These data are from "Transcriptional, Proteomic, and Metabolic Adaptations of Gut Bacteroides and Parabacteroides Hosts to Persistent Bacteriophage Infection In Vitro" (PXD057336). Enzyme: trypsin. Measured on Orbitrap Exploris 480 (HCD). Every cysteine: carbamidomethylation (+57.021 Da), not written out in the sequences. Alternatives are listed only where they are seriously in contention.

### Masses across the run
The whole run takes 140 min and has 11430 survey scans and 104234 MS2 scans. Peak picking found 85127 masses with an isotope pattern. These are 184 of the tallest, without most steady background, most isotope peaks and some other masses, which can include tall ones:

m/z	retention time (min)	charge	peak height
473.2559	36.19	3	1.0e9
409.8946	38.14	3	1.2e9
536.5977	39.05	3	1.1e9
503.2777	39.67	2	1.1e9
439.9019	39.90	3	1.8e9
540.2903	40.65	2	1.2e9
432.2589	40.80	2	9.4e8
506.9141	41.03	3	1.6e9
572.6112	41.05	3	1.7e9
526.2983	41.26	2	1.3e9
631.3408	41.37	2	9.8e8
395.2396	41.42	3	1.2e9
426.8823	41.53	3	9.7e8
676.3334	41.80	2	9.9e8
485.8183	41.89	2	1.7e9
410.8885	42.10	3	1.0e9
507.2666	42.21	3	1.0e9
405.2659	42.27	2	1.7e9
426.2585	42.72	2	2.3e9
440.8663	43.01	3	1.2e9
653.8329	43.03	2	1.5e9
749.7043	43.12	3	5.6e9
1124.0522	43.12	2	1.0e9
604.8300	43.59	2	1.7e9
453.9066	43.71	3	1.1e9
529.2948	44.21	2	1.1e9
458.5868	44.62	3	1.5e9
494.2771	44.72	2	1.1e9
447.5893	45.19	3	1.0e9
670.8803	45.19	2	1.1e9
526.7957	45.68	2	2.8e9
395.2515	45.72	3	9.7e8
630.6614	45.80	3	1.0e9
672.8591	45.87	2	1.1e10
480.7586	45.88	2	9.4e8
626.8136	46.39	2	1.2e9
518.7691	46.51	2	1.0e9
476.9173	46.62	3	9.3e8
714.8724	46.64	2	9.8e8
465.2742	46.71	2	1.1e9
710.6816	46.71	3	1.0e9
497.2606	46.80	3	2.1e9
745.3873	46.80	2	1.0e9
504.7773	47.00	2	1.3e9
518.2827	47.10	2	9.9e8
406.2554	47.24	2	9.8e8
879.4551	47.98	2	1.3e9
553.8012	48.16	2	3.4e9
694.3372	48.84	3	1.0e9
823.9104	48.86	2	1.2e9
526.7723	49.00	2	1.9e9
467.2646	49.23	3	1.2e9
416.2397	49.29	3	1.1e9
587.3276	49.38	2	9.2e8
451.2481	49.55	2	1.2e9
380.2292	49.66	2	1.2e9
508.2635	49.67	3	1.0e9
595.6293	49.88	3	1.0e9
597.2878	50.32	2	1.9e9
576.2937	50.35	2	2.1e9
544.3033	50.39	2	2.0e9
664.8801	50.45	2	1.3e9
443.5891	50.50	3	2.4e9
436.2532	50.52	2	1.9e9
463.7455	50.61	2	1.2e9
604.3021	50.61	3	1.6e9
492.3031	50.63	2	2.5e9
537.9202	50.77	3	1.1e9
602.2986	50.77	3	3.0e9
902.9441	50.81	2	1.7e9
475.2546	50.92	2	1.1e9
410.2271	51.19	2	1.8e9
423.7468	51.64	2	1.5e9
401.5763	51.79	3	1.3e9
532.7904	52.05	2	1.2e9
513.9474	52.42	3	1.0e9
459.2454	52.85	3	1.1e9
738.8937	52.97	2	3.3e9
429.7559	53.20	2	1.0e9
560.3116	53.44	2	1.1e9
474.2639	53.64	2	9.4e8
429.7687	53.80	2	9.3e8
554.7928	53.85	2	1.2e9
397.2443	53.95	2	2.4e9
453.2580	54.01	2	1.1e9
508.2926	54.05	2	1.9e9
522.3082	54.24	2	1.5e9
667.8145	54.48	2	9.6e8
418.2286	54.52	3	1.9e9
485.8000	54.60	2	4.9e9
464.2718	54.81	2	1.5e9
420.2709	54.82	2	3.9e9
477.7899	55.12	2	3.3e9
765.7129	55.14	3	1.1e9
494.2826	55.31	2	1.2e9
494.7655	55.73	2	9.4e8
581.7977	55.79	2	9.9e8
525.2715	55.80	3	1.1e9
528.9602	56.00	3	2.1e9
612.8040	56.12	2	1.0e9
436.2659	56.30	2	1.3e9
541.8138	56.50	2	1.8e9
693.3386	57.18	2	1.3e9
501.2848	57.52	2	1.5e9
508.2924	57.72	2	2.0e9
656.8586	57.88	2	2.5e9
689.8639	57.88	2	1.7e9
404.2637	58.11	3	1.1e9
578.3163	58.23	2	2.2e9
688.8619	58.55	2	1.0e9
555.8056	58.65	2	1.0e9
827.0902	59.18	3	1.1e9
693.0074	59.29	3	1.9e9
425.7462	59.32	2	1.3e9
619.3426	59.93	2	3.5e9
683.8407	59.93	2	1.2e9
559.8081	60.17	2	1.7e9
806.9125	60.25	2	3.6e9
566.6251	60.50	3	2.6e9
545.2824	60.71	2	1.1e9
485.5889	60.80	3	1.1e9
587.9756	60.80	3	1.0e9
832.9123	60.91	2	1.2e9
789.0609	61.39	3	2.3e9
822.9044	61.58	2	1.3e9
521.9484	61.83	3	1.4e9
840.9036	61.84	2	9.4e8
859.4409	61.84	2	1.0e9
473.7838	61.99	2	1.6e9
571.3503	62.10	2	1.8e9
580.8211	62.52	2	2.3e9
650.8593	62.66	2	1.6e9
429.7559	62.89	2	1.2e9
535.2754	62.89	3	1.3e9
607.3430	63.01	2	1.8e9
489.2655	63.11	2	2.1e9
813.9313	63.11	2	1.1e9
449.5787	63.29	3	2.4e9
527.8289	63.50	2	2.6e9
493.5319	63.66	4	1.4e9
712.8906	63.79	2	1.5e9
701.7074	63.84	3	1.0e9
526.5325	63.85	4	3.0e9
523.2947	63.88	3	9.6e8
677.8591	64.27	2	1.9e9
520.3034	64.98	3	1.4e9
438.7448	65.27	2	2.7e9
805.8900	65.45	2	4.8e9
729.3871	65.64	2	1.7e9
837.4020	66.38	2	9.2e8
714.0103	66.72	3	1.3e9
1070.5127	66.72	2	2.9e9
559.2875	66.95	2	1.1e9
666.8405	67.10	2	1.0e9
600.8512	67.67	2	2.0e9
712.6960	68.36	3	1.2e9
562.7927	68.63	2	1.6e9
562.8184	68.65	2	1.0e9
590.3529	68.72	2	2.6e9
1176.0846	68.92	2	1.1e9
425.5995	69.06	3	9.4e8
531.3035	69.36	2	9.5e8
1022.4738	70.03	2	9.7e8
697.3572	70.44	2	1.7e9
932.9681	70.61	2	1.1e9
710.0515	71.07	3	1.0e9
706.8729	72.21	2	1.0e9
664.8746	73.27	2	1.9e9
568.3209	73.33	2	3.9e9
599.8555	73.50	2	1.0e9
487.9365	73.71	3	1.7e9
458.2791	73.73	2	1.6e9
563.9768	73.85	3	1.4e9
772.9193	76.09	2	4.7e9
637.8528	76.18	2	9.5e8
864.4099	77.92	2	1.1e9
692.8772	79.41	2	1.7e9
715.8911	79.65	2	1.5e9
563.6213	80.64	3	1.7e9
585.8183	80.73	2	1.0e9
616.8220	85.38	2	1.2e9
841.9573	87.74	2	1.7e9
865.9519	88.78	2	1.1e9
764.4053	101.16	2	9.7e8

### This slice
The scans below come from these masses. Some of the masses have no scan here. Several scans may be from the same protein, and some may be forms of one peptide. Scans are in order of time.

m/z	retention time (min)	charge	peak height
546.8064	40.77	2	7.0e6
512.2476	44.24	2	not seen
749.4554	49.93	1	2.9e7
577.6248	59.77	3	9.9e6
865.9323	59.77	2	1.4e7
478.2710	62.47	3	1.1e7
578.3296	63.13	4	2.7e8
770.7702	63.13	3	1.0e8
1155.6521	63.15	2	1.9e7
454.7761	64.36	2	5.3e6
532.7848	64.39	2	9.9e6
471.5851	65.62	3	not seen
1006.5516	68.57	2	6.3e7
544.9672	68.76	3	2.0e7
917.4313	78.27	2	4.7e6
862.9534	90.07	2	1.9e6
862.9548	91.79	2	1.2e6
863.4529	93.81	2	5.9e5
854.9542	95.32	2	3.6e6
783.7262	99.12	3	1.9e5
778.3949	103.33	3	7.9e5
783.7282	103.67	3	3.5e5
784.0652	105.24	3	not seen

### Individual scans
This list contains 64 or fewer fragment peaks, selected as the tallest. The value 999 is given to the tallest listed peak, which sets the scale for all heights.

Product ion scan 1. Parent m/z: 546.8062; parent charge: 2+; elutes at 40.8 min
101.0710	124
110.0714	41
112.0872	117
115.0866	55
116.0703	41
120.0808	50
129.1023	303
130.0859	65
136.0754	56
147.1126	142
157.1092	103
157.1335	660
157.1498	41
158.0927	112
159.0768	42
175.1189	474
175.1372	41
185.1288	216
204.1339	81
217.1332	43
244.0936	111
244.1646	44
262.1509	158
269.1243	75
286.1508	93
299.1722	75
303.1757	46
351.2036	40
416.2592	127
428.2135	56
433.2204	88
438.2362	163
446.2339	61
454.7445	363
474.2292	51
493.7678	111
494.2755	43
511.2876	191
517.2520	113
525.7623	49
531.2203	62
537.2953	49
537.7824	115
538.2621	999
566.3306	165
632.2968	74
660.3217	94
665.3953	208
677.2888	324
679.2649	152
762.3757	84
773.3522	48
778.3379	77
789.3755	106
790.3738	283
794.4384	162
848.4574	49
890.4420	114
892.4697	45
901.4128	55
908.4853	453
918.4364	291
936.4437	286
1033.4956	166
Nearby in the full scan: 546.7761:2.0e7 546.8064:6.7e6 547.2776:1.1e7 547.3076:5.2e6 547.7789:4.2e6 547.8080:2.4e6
Candidate peptides:
1. ALNEVKSFGK [99%]
Peak annotations: 120.0808 imm F, 129.1023 y1-18, 130.0859 y1-17, 147.1126 y1, 157.1335 a2, 185.1288 b2, 204.1339 y2, 299.1722 b3, 351.2036 y3, 428.2135 b4, 438.2362 y4, 446.2339 y8-17^2+, 454.7445 y8^2+, 511.2876 y9^2+, 566.3306 y5, 665.3953 y6, 794.4384 y7, 908.4853 y8
Probably mixed in: RFEDELQR (2+), giving 175.1189 y1, 303.1757 y2, 416.2592 y3, 433.2204 b3, 677.2888 b5, 789.3755 y6, 790.3738 b6, 918.4364 b7, 936.4437 y7

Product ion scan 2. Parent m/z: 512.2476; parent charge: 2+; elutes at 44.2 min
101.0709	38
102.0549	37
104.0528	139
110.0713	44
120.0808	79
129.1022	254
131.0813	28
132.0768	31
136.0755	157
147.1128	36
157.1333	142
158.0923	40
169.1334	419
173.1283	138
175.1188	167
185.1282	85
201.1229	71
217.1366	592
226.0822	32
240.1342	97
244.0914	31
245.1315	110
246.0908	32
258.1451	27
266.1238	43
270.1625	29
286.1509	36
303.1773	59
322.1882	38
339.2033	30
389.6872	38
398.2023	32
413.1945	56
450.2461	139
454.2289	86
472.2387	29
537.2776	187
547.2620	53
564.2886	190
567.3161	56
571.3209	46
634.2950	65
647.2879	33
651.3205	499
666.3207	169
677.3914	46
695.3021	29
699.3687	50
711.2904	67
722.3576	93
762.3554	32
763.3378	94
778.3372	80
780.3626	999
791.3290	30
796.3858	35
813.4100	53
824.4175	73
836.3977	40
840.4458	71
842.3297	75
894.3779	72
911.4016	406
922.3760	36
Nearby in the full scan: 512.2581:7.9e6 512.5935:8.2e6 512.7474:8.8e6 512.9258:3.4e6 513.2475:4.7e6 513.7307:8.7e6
Candidate peptides:
1. TAWTSSSAGR [60%]
2. other [40%]
Peak annotations: 158.0923 y1-17, 175.1188 y1, 286.1509 y3-17, 303.1773 y3, 547.2620 b5, 634.2950 b6
Probably mixed in: EKVDINNASNFQR (3+), giving 258.1451 b2, 450.2461 y3, 472.2387 b4, 564.2886 y4, 651.3205 y5, 699.3687 b6, 722.3576 y6, 813.4100 b7, 836.3977 y7

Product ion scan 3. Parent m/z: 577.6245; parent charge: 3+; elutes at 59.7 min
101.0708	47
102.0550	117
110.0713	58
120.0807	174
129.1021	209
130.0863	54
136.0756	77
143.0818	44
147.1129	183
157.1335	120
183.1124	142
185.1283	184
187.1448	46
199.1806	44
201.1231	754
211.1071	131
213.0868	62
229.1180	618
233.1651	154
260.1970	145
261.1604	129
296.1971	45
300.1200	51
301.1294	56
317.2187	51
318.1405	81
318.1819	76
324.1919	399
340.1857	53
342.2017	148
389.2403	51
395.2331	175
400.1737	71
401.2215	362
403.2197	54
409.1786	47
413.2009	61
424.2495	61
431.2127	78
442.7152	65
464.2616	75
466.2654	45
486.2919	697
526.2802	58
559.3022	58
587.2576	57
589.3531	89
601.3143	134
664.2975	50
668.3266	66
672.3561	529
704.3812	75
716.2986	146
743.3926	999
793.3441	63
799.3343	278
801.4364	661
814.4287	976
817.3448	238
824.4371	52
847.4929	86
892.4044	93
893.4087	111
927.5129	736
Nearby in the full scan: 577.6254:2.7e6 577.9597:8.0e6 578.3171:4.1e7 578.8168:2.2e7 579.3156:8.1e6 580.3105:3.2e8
Candidate peptides:
1. HYQTGETIPDSLIEK [98%]
Peak annotations: 101.0708 imm Q, 102.0550 imm E, 110.0713 imm H, 129.1021 y1-18, 130.0863 y1-17, 136.0756 imm Y, 147.1129 y1, 300.1200 internal PDS, 301.1294 b2, 389.2403 y3, 400.1737 b7-18^2+, 401.2215 y7^2+, 409.1786 b7^2+, 413.2009 internal IPDS, 587.2576 b5, 589.3531 y5, 601.3143 y11^2+, 704.3812 y6, 716.2986 b6, 799.3343 b7-18, 801.4364 y7, 817.3448 b7
Probably mixed in: EVLAAADPELK (2+), giving 229.1180 b2, 260.1970 y2, 342.2017 b3, 486.2919 y4, 672.3561 y6, 743.3926 y7, 814.4287 y8, 927.5129 y9

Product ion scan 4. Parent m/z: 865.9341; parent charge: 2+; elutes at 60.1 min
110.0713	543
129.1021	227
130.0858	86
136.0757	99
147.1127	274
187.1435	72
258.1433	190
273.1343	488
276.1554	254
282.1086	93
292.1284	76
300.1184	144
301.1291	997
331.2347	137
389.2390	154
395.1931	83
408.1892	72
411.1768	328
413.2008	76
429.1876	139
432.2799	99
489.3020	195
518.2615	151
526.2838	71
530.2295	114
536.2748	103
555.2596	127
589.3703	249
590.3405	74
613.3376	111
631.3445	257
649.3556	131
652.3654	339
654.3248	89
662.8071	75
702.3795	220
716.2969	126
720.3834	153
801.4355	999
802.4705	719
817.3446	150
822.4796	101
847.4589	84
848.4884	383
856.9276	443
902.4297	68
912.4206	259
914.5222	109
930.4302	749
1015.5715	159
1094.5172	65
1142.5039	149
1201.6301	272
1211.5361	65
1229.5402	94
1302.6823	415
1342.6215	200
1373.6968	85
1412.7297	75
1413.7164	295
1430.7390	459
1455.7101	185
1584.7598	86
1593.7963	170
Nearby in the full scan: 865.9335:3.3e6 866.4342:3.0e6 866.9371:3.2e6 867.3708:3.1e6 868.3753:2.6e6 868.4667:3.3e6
Same neutral mass as scan 3, in a different charge state and at about the same time. The peaks in common include that scan's b2, b6, b7, y1, y3 and y7.
Candidate peptides:
1. HYQTGETIPDSLIEK [99%]
Peak annotations: 110.0713 imm H, 129.1021 y1-18, 130.0858 y1-17, 136.0757 imm Y, 147.1127 y1, 258.1433 y2-18, 273.1343 a2, 276.1554 y2, 282.1086 internal PDS-18, 292.1284 internal YQ, 300.1184 internal PDS, 301.1291 b2, 389.2390 y3, 411.1768 b3-18, 413.2008 internal IPDS, 429.1876 b3, 526.2838 internal PDSLI, 530.2295 b4, 662.8071 b12-18^2+, 716.2969 b6, 801.4355 y7, 817.3446 b7, 856.9276 p-18^2+, 902.4297 a8, 912.4206 b8-18, 914.5222 y8, 930.4302 b8, 1015.5715 y9, 1142.5039 b10, 1201.6301 y11, 1211.5361 b11-18, 1229.5402 b11, 1302.6823 y12, 1342.6215 b12, 1412.7297 y13-18, 1413.7164 y13-17, 1430.7390 y13, 1455.7101 b13, 1584.7598 b14, 1593.7963 y14

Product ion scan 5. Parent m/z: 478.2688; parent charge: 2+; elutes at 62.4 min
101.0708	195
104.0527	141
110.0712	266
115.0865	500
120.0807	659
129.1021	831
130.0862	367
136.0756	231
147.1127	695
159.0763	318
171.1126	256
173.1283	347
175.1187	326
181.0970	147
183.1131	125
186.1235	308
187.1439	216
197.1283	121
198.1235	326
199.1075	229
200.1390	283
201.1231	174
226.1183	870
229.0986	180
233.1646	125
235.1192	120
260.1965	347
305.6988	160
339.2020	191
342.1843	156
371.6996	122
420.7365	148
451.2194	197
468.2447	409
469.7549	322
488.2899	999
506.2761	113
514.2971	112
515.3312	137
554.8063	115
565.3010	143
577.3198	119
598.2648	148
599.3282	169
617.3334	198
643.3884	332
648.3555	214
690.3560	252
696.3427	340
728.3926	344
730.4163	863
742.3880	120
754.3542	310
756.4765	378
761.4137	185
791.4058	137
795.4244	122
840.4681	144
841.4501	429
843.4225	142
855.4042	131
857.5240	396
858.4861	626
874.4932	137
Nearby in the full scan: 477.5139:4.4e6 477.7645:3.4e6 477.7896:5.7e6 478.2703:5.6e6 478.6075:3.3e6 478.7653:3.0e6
Candidate peptides:
1. PQLEPMLK [99%]
Peak annotations: 101.0708 imm Q, 104.0527 imm M, 129.1021 y1-18, 130.0862 y1-17, 147.1127 y1, 198.1235 a2, 226.1183 b2, 229.0986 internal PM, 260.1965 y2, 339.2020 b3, 342.1843 internal PML, 420.7365 y7-18^2+, 451.2194 b4-17, 468.2447 b4, 469.7549 p-17^2+, 488.2899 y4, 565.3010 b5, 617.3334 y5, 696.3427 b6, 730.4163 y6, 791.4058 b7-18, 840.4681 y7-18, 841.4501 y7-17

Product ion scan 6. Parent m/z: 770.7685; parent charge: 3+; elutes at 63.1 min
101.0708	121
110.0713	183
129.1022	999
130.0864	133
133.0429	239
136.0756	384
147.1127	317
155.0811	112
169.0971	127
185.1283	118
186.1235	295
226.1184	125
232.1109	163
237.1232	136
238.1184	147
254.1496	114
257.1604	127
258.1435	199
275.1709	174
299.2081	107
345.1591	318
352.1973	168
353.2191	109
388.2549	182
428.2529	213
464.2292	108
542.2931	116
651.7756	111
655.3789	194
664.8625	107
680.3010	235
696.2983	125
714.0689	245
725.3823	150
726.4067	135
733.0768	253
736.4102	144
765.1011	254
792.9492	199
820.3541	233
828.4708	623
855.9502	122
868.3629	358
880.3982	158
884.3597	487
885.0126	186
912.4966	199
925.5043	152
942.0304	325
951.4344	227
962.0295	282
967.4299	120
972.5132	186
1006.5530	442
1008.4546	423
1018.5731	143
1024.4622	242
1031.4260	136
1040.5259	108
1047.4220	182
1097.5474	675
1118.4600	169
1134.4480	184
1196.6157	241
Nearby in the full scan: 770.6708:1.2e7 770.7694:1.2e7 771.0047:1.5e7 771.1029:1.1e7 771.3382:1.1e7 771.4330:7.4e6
Candidate peptides:
1. LGKENIALCGSSNRPIIVLQK [99%]
Peak annotations: 101.0708 imm Q, 129.1022 y1-18, 130.0864 y1-17, 133.0429 imm C(cam), 147.1127 y1, 257.1604 y2-18, 258.1435 y2-17, 275.1709 y2, 299.2081 b3, 345.1591 internal ALC, 388.2549 y3, 428.2529 b4, 542.2931 b5, 655.3789 b6, 714.0689 y19^3+, 726.4067 b7, 733.0768 y20^3+, 736.4102 y13^2+, 765.1011 p-17^3+, 792.9492 y14^2+, 828.4708 y15^2+, 855.9502 b16^2+, 885.0126 y16^2+, 912.4966 b17^2+, 942.0304 y17^2+, 962.0295 b18^2+, 1006.5530 y18^2+, 1018.5731 b19^2+
Probably mixed in: TLHPDNMAAGPASYGM[Oxidation]TDTMGR (3+), giving 352.1973 b3, 464.2292 y4, 680.3010 y6, 880.3982 b8, 884.3597 y8, 951.4344 b9, 1008.4546 b10, 1047.4220 y9

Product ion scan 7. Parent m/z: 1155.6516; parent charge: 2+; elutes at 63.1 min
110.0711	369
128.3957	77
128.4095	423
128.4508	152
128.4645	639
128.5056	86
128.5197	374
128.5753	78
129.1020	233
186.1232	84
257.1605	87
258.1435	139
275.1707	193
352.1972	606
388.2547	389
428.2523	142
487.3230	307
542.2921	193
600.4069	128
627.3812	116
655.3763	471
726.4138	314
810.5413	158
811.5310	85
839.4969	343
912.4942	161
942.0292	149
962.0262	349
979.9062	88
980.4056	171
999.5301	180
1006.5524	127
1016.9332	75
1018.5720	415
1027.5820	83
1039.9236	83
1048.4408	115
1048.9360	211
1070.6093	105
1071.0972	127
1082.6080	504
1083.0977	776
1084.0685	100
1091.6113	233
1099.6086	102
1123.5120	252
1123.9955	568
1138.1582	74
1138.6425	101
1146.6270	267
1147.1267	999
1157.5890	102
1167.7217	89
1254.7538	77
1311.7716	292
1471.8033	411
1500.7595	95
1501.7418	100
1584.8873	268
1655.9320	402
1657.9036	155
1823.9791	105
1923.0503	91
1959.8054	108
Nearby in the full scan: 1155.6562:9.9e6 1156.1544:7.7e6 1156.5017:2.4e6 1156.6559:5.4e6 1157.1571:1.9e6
Same neutral mass as scan 6, in a different charge state and at about the same time. Shared peaks include that scan's b7, b17^2+, b18^2+, b19^2+, y2, y3, y17^2+ and y18^2+.
Candidate peptides:
1. LGKENIALCGSSNRPIIVLQK [99%]
Peak annotations: 129.1020 y1-18, 186.1232 internal GK, 257.1605 y2-18, 258.1435 y2-17, 275.1707 y2, 388.2547 y3, 428.2523 b4, 487.3230 y4, 542.2921 b5, 600.4069 y5, 627.3812 a6, 655.3763 b6, 726.4138 b7, 810.5413 y7, 839.4969 b8, 912.4942 b17^2+, 942.0292 y17^2+, 962.0262 b18^2+, 999.5301 b9, 1006.5524 y18^2+, 1018.5720 b19^2+, 1082.6080 b20^2+, 1147.1267 p-17^2+, 1167.7217 y10, 1254.7538 y11, 1311.7716 y12, 1471.8033 y13, 1500.7595 b14, 1584.8873 y14, 1655.9320 y15, 1823.9791 b17, 1923.0503 b18

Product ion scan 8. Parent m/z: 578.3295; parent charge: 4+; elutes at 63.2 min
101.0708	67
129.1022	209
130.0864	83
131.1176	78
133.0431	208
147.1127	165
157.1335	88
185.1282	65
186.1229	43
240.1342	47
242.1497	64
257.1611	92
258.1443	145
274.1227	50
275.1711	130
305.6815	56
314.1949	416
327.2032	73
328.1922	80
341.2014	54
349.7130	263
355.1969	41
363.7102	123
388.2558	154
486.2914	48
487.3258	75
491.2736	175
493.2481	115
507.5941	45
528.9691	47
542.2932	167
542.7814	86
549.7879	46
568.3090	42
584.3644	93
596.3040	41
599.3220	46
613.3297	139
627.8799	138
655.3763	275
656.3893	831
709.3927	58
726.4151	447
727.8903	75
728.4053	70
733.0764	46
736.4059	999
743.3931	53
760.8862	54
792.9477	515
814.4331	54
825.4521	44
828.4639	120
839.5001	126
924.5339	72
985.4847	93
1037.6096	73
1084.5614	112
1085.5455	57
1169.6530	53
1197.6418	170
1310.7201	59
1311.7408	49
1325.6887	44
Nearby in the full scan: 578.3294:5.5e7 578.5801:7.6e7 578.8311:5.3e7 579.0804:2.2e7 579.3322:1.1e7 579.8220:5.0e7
The same neutral mass as scan 7, at another charge and at about the same time. The peaks in common include scan 7's b5, b6, b7, b8, y2, y3 and y4.
Candidate peptides:
1. LGKENIALCGSSNRPIIVLQK [99%]
Peak annotations: 101.0708 imm Q, 129.1022 y1-18, 130.0864 y1-17, 133.0431 imm C(cam), 147.1127 y1, 157.1335 internal IA-28, 185.1282 internal IA, 186.1229 internal GK, 242.1497 internal LQ, 257.1611 y2-18, 258.1443 y2-17, 274.1227 internal LC, 275.1711 y2, 328.1922 b6^2+, 355.1969 b7-17^2+, 363.7102 b7^2+, 388.2558 y3, 487.3258 y4, 491.2736 y13^3+, 528.9691 y14^3+, 542.2932 b5, 584.3644 y10^2+, 627.8799 y11^2+, 655.3763 b6, 656.3893 y12^2+, 709.3927 b7-17, 726.4151 b7, 727.8903 y13-17^2+, 733.0764 y20^3+, 736.4059 y13^2+, 792.9477 y14^2+, 828.4639 y15^2+, 839.5001 b8

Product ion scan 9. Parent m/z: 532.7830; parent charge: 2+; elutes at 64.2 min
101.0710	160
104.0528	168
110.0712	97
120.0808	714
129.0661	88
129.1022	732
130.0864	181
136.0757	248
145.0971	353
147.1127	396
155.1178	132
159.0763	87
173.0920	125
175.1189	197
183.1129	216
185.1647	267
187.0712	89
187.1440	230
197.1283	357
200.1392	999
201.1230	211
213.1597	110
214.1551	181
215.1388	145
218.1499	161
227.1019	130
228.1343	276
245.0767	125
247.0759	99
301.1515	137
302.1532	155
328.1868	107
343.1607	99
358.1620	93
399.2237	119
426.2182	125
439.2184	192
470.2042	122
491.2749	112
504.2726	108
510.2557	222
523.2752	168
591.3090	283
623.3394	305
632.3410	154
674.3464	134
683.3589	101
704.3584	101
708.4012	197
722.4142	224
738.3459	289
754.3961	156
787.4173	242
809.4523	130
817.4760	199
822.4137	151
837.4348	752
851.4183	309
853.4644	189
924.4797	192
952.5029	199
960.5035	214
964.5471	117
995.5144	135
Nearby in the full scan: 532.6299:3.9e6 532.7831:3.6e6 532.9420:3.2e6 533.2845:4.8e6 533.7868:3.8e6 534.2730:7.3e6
Candidate peptides:
1. NLDVLAYEK [99%]
Peak annotations: 129.1022 y1-18, 130.0864 y1-17, 136.0757 imm Y, 147.1127 y1, 200.1392 a2, 228.1343 b2, 328.1868 internal LDV, 343.1607 b3, 399.2237 internal DVLA, 439.2184 y3, 510.2557 y4, 623.3394 y5, 722.4142 y6, 837.4348 y7

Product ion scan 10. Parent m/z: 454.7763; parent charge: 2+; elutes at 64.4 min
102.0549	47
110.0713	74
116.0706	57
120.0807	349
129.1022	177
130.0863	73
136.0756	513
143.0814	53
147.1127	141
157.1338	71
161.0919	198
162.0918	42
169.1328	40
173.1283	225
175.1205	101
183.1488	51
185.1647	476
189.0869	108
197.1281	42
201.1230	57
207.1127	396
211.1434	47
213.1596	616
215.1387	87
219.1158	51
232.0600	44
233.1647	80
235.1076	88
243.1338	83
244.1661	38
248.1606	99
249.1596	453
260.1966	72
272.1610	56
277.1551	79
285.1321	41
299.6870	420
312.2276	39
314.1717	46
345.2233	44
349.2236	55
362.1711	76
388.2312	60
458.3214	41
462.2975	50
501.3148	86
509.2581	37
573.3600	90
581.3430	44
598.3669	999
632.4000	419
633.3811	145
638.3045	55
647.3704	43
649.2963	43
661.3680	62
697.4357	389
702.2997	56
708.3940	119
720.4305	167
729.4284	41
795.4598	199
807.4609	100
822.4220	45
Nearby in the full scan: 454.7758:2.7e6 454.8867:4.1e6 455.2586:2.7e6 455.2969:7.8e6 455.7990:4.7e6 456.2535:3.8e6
Candidate peptides:
1. LYGITLTK [99%]
Peak annotations: 129.1022 y1-18, 130.0863 y1-17, 136.0756 imm Y, 147.1127 y1, 248.1606 y2, 249.1596 a2, 272.1610 internal GIT, 277.1551 b2, 462.2975 y4, 632.4000 y6, 795.4598 y7
Probably mixed in: VIVPLVNR (2+), giving 175.1205 y1, 213.1596 b2, 312.2276 b3, 388.2312 y3, 501.3148 y4, 598.3669 y5, 697.4357 y6

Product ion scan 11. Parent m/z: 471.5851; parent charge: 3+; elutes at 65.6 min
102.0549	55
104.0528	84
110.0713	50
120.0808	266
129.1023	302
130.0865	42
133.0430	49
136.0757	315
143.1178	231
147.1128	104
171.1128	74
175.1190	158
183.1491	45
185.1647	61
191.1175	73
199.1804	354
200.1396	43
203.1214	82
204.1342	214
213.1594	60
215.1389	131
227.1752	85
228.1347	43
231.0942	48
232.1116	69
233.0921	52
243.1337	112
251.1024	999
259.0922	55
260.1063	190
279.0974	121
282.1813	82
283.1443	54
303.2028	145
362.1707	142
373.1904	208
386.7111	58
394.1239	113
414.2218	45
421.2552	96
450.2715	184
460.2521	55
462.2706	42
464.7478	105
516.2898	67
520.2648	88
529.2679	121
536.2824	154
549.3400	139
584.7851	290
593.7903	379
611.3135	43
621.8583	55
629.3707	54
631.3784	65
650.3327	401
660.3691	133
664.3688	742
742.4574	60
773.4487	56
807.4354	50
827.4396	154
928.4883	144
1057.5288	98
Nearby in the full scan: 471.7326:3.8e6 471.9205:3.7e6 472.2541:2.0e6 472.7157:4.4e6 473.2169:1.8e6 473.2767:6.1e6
Candidate peptides:
1. LLEETYKDFVR [99%]
Peak annotations: 102.0549 imm E, 120.0808 imm F, 136.0757 imm Y, 175.1190 y1, 199.1804 a2, 215.1389 internal LE-28, 227.1752 b2, 243.1337 internal LE, 259.0922 internal EE, 362.1707 internal DFV, 414.2218 y6^2+, 421.2552 y3, 464.7478 y7^2+, 520.2648 y8-18^2+, 529.2679 y8^2+, 536.2824 y4, 584.7851 y9-18^2+, 593.7903 y9^2+, 650.3327 y10^2+, 827.4396 y6, 928.4883 y7, 1057.5288 y8
Probably mixed in: DYDVFVGK (2+), giving 147.1128 y1, 204.1342 y2, 279.0974 b2, 303.2028 y3, 394.1239 b3, 450.2715 y4, 549.3400 y5, 664.3688 y6

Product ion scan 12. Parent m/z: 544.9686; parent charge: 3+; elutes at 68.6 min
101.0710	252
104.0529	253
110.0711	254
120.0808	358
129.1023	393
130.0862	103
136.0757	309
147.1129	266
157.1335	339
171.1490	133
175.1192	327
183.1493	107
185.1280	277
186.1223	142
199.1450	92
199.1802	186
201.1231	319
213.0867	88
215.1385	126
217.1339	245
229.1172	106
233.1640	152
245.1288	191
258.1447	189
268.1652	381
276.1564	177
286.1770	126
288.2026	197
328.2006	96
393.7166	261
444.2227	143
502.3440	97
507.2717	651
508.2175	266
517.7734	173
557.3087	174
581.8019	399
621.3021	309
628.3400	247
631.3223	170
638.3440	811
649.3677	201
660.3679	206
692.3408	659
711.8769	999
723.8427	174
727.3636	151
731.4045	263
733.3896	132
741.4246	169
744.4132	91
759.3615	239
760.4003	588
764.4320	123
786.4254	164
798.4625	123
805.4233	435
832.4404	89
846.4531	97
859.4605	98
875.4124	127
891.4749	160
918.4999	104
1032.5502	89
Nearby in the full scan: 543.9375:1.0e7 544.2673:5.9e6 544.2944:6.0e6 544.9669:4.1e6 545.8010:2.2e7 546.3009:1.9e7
Candidate peptides:
1. LPFLQYSENRPLR [99%]
Peak annotations: 101.0710 imm Q, 120.0808 imm F, 136.0757 imm Y, 175.1192 y1, 183.1493 a2, 288.2026 y2, 328.2006 y5^2+, 507.2717 y12^3+, 517.7734 y8^2+, 581.8019 y9^2+, 638.3440 y10^2+, 711.8769 y11^2+, 744.4132 b6-18, 760.4003 y12^2+
Probably mixed in: ATILALGEM[Oxidation]R (2+), giving 286.1770 b3, 508.2175 y4, 621.3021 y5, 692.3408 y6, 805.4233 y7

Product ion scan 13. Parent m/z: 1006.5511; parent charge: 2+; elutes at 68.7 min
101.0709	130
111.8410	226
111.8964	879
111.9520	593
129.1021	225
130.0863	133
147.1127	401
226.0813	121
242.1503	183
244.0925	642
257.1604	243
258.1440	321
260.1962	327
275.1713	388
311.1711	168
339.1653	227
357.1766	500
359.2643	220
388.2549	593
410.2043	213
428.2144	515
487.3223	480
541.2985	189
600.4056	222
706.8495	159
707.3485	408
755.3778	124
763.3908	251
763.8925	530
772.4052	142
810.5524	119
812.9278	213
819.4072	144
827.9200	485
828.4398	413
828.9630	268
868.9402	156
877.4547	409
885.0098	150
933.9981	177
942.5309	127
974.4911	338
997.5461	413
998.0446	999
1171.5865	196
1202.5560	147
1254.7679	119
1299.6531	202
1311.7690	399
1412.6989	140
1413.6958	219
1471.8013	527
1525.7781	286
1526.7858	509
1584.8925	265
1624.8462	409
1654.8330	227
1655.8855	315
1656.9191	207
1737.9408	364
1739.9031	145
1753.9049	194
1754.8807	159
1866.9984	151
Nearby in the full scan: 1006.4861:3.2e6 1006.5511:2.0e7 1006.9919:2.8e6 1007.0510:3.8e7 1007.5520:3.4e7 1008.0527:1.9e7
Compared with scan 6, the neutral mass is about 298.20 Da lighter. Recurring here: scan 6's y1, y2, y3 and y16^2+. Moved by the same mass, divided by the ion's charge: that scan's b5 to 244.0925 (b2 here), b6 to 357.1766 (b3 here), b7 to 428.2144 (b4 here), b16^2+ to 706.8495 (b13^2+ here), b17^2+ to 763.3908 (b14^2+ here).
Candidate peptides:
1. ENIALCGSSNRPIIVLQK [99%]
Peak annotations: 101.0709 imm Q, 129.1021 y1-18, 130.0863 y1-17, 147.1127 y1, 226.0813 b2-18, 242.1503 internal LQ, 244.0925 b2, 257.1604 y2-18, 258.1440 y2-17, 275.1713 y2, 339.1653 b3-18, 357.1766 b3, 388.2549 y3, 410.2043 b4-18, 428.2144 b4, 487.3223 y4, 541.2985 b5, 600.4056 y5, 706.8495 b13^2+, 763.3908 b14^2+, 810.5524 y7, 812.9278 b15^2+, 885.0098 y16^2+, 997.5461 p-18^2+, 998.0446 p-17^2+, 1202.5560 b11, 1311.7690 y12, 1412.6989 b13, 1471.8013 y13, 1525.7781 b14, 1526.7858 b14 iso1, 1584.8925 y14, 1624.8462 b15, 1737.9408 b16
Probably mixed in: MGGQLGGDRVTVQNLQVLK (2+), giving 260.1962 y2, 359.2643 y3, 1171.5865 b12, 1299.6531 b13, 1413.6958 b14, 1654.8330 b16, 1753.9049 b17

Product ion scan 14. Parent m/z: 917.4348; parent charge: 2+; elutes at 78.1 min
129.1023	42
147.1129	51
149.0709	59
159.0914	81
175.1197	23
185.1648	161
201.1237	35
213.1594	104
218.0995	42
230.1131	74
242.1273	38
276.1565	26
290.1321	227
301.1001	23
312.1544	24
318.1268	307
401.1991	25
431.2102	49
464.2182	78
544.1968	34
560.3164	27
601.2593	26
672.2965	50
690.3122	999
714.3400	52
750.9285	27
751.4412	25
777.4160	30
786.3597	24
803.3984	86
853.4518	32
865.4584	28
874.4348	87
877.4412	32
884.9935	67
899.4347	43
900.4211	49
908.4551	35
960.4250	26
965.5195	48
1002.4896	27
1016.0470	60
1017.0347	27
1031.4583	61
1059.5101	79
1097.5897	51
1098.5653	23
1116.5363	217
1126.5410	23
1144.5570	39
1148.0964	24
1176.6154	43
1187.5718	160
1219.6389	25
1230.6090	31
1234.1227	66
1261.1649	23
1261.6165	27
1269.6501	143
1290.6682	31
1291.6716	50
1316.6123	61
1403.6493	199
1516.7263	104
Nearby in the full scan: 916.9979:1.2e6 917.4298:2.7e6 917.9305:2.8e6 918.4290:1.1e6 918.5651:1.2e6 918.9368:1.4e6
Candidate peptides:
1. WMISEAGGQAIPEGMEK [90%]
Peak annotations: 129.1023 y1-18, 147.1129 y1, 159.0914 imm W, 201.1237 internal IS, 276.1565 y2, 290.1321 a2, 318.1268 b2, 431.2102 b3, 464.2182 y4, 672.2965 y6-18, 690.3122 y6, 786.3597 y7-17, 803.3984 y7, 874.4348 y8, 960.4250 b9, 1002.4896 y9, 1031.4583 b10, 1059.5101 y10, 1116.5363 y11, 1126.5410 b11-18, 1144.5570 b11, 1187.5718 y12, 1316.6123 y13, 1403.6493 y14, 1516.7263 y15

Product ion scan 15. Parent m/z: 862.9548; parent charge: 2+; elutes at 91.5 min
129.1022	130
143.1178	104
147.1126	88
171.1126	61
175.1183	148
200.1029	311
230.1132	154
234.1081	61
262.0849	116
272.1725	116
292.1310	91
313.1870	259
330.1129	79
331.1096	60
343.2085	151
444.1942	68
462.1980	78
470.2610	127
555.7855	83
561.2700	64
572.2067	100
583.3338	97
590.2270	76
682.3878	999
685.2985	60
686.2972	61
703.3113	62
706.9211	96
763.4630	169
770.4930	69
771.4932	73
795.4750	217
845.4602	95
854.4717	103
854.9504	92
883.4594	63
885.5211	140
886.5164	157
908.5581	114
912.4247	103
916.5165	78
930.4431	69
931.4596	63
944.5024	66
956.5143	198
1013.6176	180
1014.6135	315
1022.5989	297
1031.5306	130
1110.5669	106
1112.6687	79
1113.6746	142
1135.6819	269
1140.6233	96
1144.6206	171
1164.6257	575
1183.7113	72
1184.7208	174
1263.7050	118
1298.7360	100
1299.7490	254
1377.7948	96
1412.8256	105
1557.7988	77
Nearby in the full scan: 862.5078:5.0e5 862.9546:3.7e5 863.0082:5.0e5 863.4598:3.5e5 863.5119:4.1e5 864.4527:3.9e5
Candidate peptides:
1. EAM[Oxidation]NQLNLIPEIAPR [99%]
Peak annotations: 175.1183 y1, 272.1725 y2, 330.1129 b3-18, 343.2085 y3, 572.2067 b5-18, 590.2270 b5, 682.3878 y6, 685.2985 b6-18, 703.3113 b6, 795.4750 y7, 908.5581 y8, 912.4247 b8-18, 930.4431 b8, 1022.5989 y9, 1135.6819 y10, 1377.7948 y12
Probably mixed in: AQLLDAVKDANAIIIR (2+), giving 200.1029 b2, 313.1870 b3, 770.4930 y7, 885.5211 y8, 1013.6176 y9, 1183.7113 y11

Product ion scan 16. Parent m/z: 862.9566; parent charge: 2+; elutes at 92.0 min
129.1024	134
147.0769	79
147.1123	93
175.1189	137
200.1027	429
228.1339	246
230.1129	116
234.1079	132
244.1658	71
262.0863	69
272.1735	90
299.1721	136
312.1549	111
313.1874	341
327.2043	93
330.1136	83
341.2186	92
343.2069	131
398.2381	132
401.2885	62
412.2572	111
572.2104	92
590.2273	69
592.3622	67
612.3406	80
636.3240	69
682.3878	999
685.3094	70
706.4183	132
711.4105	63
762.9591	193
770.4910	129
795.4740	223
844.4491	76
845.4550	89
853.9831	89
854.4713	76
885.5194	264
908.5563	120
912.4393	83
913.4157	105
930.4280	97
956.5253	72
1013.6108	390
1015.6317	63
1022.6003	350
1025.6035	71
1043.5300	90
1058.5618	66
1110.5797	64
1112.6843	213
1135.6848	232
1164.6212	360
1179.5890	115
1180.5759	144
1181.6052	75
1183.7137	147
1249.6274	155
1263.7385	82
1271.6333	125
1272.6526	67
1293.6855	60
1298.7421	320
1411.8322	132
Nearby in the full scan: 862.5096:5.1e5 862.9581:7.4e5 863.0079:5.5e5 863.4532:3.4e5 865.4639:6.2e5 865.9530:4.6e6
The same precursor as scan 15 and at about the same time. Shared peaks include that scan's y1, y2, y3, y6, y7, y8, y9 and y10.
Candidate peptides:
1. EAM[Oxidation]NQLNLIPEIAPR [99%]
Peak annotations: 175.1189 y1, 272.1735 y2, 330.1136 b3-18, 341.2186 internal LNL, 343.2069 y3, 398.2381 y7^2+, 572.2104 b5-18, 590.2273 b5, 682.3878 y6, 685.3094 b6-18, 795.4740 y7, 908.5563 y8, 912.4393 b8-18, 913.4157 b8-17, 930.4280 b8, 1022.6003 y9, 1043.5300 b9, 1135.6848 y10, 1263.7385 y11
Probably mixed in: AQLLDAVKDANAIIIR (2+), giving 200.1027 b2, 313.1874 b3, 401.2885 y3, 770.4910 y7, 885.5194 y8, 1013.6108 y9, 1112.6843 y10, 1183.7137 y11, 1298.7421 y12, 1411.8322 y13

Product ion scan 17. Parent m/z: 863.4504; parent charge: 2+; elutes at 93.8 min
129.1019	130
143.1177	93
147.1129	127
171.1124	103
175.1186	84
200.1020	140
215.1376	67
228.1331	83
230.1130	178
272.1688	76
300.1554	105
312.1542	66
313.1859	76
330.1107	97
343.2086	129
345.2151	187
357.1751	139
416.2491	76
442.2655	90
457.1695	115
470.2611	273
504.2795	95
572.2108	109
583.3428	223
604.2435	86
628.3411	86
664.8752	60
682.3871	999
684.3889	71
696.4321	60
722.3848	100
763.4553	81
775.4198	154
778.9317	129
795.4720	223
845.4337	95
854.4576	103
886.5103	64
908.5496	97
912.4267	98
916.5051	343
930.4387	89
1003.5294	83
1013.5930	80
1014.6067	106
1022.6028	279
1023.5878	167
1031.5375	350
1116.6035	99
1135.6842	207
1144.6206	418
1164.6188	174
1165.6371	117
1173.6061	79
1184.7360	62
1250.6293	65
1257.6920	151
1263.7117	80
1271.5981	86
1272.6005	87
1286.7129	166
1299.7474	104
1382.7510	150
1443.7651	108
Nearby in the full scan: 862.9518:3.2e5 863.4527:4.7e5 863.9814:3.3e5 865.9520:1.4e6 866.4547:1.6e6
Candidate peptides:
1. EAM[Oxidation]NQLNLIPEIAPR with an M+1 precursor [80%]
2. EAM[Oxidation]DQLNLIPEIAPR [5%]
The evidence is split between these peptides.
Peak annotations, taking the likeliest candidate: 175.1186 y1, 272.1688 y2, 330.1107 b3-18, 343.2086 y3, 572.2108 b5-18, 682.3871 y6, 795.4720 y7, 908.5496 y8, 912.4267 b8-18, 930.4387 b8, 1022.6028 y9, 1135.6842 y10
Probably mixed in: GIIDAILDGSIDKAPTK (2+), giving 147.1129 y1, 171.1124 b2, 345.2151 y3, 416.2491 y4, 470.2611 b5, 583.3428 b6, 696.4321 b7, 916.5051 y9, 1031.5375 y10, 1144.6206 y11, 1382.7510 b14, 1443.7651 y14

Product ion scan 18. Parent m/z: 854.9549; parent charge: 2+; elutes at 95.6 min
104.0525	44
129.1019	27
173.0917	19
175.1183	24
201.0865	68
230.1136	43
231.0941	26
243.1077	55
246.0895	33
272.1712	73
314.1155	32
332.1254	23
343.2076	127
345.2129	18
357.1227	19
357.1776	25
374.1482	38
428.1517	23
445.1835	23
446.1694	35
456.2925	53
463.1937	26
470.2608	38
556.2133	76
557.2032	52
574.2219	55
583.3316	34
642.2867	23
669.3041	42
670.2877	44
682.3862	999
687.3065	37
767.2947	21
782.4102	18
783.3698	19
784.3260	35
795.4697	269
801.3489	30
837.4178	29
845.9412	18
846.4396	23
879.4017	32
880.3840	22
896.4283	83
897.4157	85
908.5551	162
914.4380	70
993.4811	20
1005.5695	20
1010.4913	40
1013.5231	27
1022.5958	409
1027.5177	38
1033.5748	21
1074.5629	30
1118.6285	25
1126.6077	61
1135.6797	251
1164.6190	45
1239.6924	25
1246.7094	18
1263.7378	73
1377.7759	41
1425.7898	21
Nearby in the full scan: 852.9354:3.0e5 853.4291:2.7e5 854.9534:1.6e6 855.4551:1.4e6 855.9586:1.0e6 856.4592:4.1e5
Relative to scan 15, the neutral mass is about 16.00 Da lighter. Recurring here: scan 15's y2, y3, y6, y7, y8, y9, y10 and y12. Shifted by that mass: that scan's b5 to 574.2219, b6 to 687.3065, b8 to 914.4380.
Candidate peptides:
1. EAMNQLNLIPEIAPR [99%]
Peak annotations: 104.0525 imm M, 173.0917 a2, 175.1183 y1, 201.0865 b2, 243.1077 internal NQ, 246.0895 internal MN, 272.1712 y2, 314.1155 b3-18, 332.1254 b3, 343.2076 y3, 374.1482 internal MNQ, 445.1835 internal AMNQ, 446.1694 b4, 456.2925 y4, 556.2133 b5-18, 557.2032 b5-17, 574.2219 b5, 669.3041 b6-18, 670.2877 b6-17, 682.3862 y6, 687.3065 b6, 784.3260 b7-17, 795.4697 y7, 801.3489 b7, 845.9412 p-18^2+, 846.4396 p-17^2+, 896.4283 b8-18, 897.4157 b8-17, 908.5551 y8, 914.4380 b8, 1005.5695 y9-17, 1010.4913 b9-17, 1022.5958 y9, 1027.5177 b9, 1135.6797 y10, 1246.7094 y11-17, 1263.7378 y11, 1377.7759 y12

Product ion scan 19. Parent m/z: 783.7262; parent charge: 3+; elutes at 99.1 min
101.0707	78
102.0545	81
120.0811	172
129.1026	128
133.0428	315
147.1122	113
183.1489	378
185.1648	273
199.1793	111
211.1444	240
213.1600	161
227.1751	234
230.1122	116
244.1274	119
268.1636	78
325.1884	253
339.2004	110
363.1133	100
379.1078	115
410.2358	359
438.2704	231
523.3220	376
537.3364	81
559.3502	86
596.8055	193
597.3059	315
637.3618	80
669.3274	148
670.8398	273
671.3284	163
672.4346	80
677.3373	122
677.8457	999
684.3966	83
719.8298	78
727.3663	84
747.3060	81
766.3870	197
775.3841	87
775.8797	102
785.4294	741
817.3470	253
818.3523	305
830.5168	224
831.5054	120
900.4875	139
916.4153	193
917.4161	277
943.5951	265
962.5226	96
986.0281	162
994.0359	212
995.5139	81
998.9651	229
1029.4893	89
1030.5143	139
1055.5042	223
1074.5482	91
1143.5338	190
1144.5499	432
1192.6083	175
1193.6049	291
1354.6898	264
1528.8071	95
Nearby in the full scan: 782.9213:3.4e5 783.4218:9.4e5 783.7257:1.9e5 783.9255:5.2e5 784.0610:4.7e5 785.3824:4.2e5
Candidate peptides:
1. MACPDM[Oxidation]TLEQNVLSALGQVKK [45%]
2. M[Oxidation]ACPDMTLEQNVLSALGQVKK [45%]
The doubt is over which residue is modified.
Peak annotations, taking the likeliest candidate: 101.0707 imm Q, 102.0545 imm E, 129.1026 y1-18, 133.0428 imm C(cam), 147.1122 y1, 363.1133 b3, 559.3502 y5, 672.4346 y6, 830.5168 y8, 943.5951 y9, 994.0359 y18^2+

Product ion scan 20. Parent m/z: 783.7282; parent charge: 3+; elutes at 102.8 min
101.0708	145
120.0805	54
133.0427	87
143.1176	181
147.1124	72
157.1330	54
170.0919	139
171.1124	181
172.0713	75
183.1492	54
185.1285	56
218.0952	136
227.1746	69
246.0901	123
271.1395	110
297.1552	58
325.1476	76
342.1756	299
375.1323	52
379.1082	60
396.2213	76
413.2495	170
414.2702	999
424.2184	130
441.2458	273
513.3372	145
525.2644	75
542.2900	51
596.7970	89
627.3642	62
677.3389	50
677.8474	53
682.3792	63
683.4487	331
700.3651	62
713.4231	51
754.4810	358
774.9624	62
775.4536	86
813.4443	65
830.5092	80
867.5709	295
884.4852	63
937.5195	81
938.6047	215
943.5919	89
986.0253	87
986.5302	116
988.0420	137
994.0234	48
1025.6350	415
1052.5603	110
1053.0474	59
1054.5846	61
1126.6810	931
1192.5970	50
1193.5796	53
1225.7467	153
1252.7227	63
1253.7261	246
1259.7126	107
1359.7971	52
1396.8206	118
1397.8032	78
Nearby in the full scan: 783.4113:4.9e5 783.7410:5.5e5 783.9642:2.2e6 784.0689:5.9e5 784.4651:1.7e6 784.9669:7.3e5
Candidate peptides:
1. M[Oxidation]ACPDMTLEQNVLSALGQVKK [80%]
2. MACPDM[Oxidation]TLEQNVLSALGQVKK [10%]
The doubt is over which residue is modified.
Peak annotations, taking the likeliest candidate: 101.0708 imm Q, 133.0427 imm C(cam), 147.1124 y1, 379.1082 b3, 830.5092 y8, 937.5195 y17^2+, 943.5919 y9, 986.0253 y18^2+, 986.5302 y18^2+ iso1, 1025.6350 y10-17
Probably mixed in: AVGNVTSALAGLVPGLK (2+), giving 171.1124 b2, 342.1756 b4, 414.2702 y4, 441.2458 b5, 513.3372 y5, 542.2900 b6, 700.3651 b8, 754.4810 y8, 813.4443 b9, 884.4852 b10, 938.6047 y10, 1054.5846 b12, 1126.6810 y12, 1225.7467 y13, 1396.8206 y15

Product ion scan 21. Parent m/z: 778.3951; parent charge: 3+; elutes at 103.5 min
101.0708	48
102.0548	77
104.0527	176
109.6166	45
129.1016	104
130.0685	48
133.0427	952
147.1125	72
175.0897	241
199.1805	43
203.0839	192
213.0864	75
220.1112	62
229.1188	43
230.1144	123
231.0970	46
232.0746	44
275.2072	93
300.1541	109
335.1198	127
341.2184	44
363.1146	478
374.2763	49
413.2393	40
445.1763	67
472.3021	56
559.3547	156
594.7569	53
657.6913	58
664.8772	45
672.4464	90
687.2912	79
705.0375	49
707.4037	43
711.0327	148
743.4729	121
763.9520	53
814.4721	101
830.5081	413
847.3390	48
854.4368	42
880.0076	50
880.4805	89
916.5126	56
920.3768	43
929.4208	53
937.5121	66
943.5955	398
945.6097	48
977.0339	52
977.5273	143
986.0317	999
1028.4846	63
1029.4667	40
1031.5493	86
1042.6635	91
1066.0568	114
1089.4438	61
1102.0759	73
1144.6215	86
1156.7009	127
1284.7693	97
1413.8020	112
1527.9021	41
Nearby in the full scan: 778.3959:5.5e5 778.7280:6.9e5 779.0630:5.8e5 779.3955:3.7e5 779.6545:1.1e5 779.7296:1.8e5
Candidate peptides:
1. MACPDMTLEQNVLSALGQVKK [99%]
Peak annotations: 101.0708 imm Q, 102.0548 imm E, 104.0527 imm M, 129.1016 y1-18, 133.0427 imm C(cam), 147.1125 y1, 175.0897 a2, 203.0839 b2, 213.0864 internal PD, 232.0746 internal AC, 275.2072 y2, 335.1198 a3, 363.1146 b3, 374.2763 y3, 445.1763 internal PDMT, 472.3021 y9^2+, 559.3547 y5, 657.6913 y18^3+, 672.4464 y6, 707.4037 y13^2+, 711.0327 y19^3+, 743.4729 y7, 763.9520 y14^2+, 814.4721 y15^2+, 830.5081 y8, 880.0076 y16^2+, 920.3768 b8, 937.5121 y17^2+, 943.5955 y9, 977.0339 y18-18^2+, 977.5273 y18-17^2+, 986.0317 y18^2+, 1042.6635 y10, 1066.0568 y19^2+, 1156.7009 y11, 1284.7693 y12, 1413.8020 y13

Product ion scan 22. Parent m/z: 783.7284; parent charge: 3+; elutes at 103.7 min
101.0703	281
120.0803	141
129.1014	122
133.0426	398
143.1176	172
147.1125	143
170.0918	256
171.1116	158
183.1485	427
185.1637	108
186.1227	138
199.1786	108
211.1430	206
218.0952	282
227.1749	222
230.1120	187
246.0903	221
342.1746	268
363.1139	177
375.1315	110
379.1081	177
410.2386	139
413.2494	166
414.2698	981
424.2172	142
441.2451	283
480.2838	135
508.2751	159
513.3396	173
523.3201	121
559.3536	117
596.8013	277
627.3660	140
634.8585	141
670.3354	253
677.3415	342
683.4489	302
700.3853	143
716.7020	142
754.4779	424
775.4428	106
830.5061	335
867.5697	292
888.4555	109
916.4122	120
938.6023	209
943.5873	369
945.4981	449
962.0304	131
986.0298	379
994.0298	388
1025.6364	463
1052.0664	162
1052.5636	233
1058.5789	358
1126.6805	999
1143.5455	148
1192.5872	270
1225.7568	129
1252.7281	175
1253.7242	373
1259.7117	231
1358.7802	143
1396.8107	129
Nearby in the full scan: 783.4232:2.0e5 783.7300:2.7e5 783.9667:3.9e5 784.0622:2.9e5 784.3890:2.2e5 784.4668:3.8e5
Compared with scan 21, the neutral mass is about 16.00 Da heavier. The peaks in common include scan 21's b3, y1, y5, y8 and y9. Moved by the same mass, divided by the ion's charge: scan 21's y17^2+ to 945.4981, y18^2+ to 994.0298.
Candidate peptides:
1. MACPDM[Oxidation]TLEQNVLSALGQVKK [85%]
2. other [15%]
Peak annotations: 101.0703 imm Q, 129.1014 y1-18, 133.0426 imm C(cam), 147.1125 y1, 363.1139 b3, 559.3536 y5, 830.5061 y8, 943.5873 y9, 945.4981 y17^2+, 962.0304 y18-64^2+, 994.0298 y18^2+, 1025.6364 y10-17
Probably mixed in: AVGNVTSALAGLVPGLK (2+), giving 171.1116 b2, 342.1746 b4, 414.2698 y4, 441.2451 b5, 513.3396 y5, 754.4779 y8, 938.6023 y10, 1126.6805 y12, 1396.8107 y15

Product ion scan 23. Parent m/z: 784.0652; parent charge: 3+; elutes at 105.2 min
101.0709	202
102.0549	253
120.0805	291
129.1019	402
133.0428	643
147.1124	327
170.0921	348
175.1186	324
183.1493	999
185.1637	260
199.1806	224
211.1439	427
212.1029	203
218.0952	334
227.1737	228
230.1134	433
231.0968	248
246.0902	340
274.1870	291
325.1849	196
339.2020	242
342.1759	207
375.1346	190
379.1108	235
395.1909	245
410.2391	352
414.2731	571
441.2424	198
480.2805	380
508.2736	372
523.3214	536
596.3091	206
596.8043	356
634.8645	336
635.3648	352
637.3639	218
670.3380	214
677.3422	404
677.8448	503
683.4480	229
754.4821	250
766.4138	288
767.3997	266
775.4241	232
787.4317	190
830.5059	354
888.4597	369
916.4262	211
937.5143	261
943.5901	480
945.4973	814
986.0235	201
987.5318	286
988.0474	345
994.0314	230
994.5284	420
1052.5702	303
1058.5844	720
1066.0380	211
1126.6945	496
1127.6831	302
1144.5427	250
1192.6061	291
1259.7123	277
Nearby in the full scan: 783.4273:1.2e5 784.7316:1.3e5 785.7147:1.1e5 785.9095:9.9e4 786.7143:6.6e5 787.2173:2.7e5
Candidate peptides:
1. M[Oxidation]ACPDMTLEQNVLSALGQVKK with an M+1 precursor [60%]
2. MACPDM[Oxidation]TLEQNVLSALGQVKK with an M+1 precursor [20%]
3. other [20%]
The doubt is over which residue is modified.
Peak annotations, taking the likeliest candidate: 101.0709 imm Q, 102.0549 imm E, 129.1019 y1-18, 133.0428 imm C(cam), 147.1124 y1, 379.1108 b3, 830.5059 y8, 937.5143 y17^2+, 943.5901 y9, 986.0235 y18^2+, 1066.0380 y19^2+

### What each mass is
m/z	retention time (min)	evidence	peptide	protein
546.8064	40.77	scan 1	ALNEVKSFGK	META domain-containing protein (A0AAQ0LR04)
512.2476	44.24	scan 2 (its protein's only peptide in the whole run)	TAWTSSSAGR (uncertain)	RagB/SusD family nutrient uptake outer membrane protein (A0A412PBY0), if the peptide is right (rests on one peptide)
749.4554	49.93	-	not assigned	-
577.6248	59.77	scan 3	HYQTGETIPDSLIEK	Peptidyl-dipeptidase dcp (A0A6N2V416)
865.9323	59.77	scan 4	HYQTGETIPDSLIEK	Peptidyl-dipeptidase dcp (A0A6N2V416)
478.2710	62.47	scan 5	PQLEPMLK	Peptidyl-dipeptidase dcp (A0A6N2V416)
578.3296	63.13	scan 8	LGKENIALCGSSNRPIIVLQK	META domain-containing protein (A0AAQ0LR04)
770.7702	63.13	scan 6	LGKENIALCGSSNRPIIVLQK	META domain-containing protein (A0AAQ0LR04)
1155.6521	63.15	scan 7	LGKENIALCGSSNRPIIVLQK	META domain-containing protein (A0AAQ0LR04)
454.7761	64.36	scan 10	LYGITLTK	Peptidyl-dipeptidase dcp (A0A6N2V416)
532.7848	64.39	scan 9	NLDVLAYEK	Peptidyl-dipeptidase dcp (A0A6N2V416)
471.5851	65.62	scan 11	LLEETYKDFVR	Peptidyl-dipeptidase dcp (A0A6N2V416)
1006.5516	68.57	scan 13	ENIALCGSSNRPIIVLQK	META domain-containing protein (A0AAQ0LR04)
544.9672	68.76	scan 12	LPFLQYSENRPLR	Peptidyl-dipeptidase dcp (A0A6N2V416)
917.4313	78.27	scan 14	WMISEAGGQAIPEGMEK	META domain-containing protein (A0AAQ0LR04)
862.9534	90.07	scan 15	EAM[Oxidation]NQLNLIPEIAPR	Peptidyl-dipeptidase dcp (A0A6N2V416)
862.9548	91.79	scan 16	EAM[Oxidation]NQLNLIPEIAPR	Peptidyl-dipeptidase dcp (A0A6N2V416)
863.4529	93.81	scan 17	EAM[Oxidation]NQLNLIPEIAPR with an M+1 precursor (uncertain)	Peptidyl-dipeptidase dcp (A0A6N2V416), if the peptide is right
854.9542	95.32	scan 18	EAMNQLNLIPEIAPR	Peptidyl-dipeptidase dcp (A0A6N2V416)
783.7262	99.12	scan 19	MACPDM[Oxidation]TLEQNVLSALGQVKK (site uncertain)	META domain-containing protein (A0AAQ0LR04)
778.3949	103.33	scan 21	MACPDMTLEQNVLSALGQVKK	META domain-containing protein (A0AAQ0LR04)
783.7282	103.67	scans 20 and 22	MACPDM[Oxidation]TLEQNVLSALGQVKK	META domain-containing protein (A0AAQ0LR04)
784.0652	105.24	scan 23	M[Oxidation]ACPDMTLEQNVLSALGQVKK with an M+1 precursor (uncertain)	META domain-containing protein (A0AAQ0LR04), if the peptide is right

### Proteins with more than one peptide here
- Scans 1, 6, 7, 8, 13, 14, 19, 20, 21 and 22: 5 peptides of META domain-containing protein (DWX27_03305, A0AAQ0LR04, Bacteroides intestinalis). These scans cover residues 98-118, 122-142, 156-172 and 232-241 of its 263 residues. Scan 23 may belong here too.
- Scans 3, 4, 5, 9, 10, 11, 12, 15, 16 and 18: 7 peptides of Peptidyl-dipeptidase dcp (dcp_1, A0A6N2V416, Bacteroides intestinalis). These scans cover residues 155-165, 247-259, 396-403, 538-552, 586-609 and 682-689 of its 694 residues. Scan 17 may belong here too.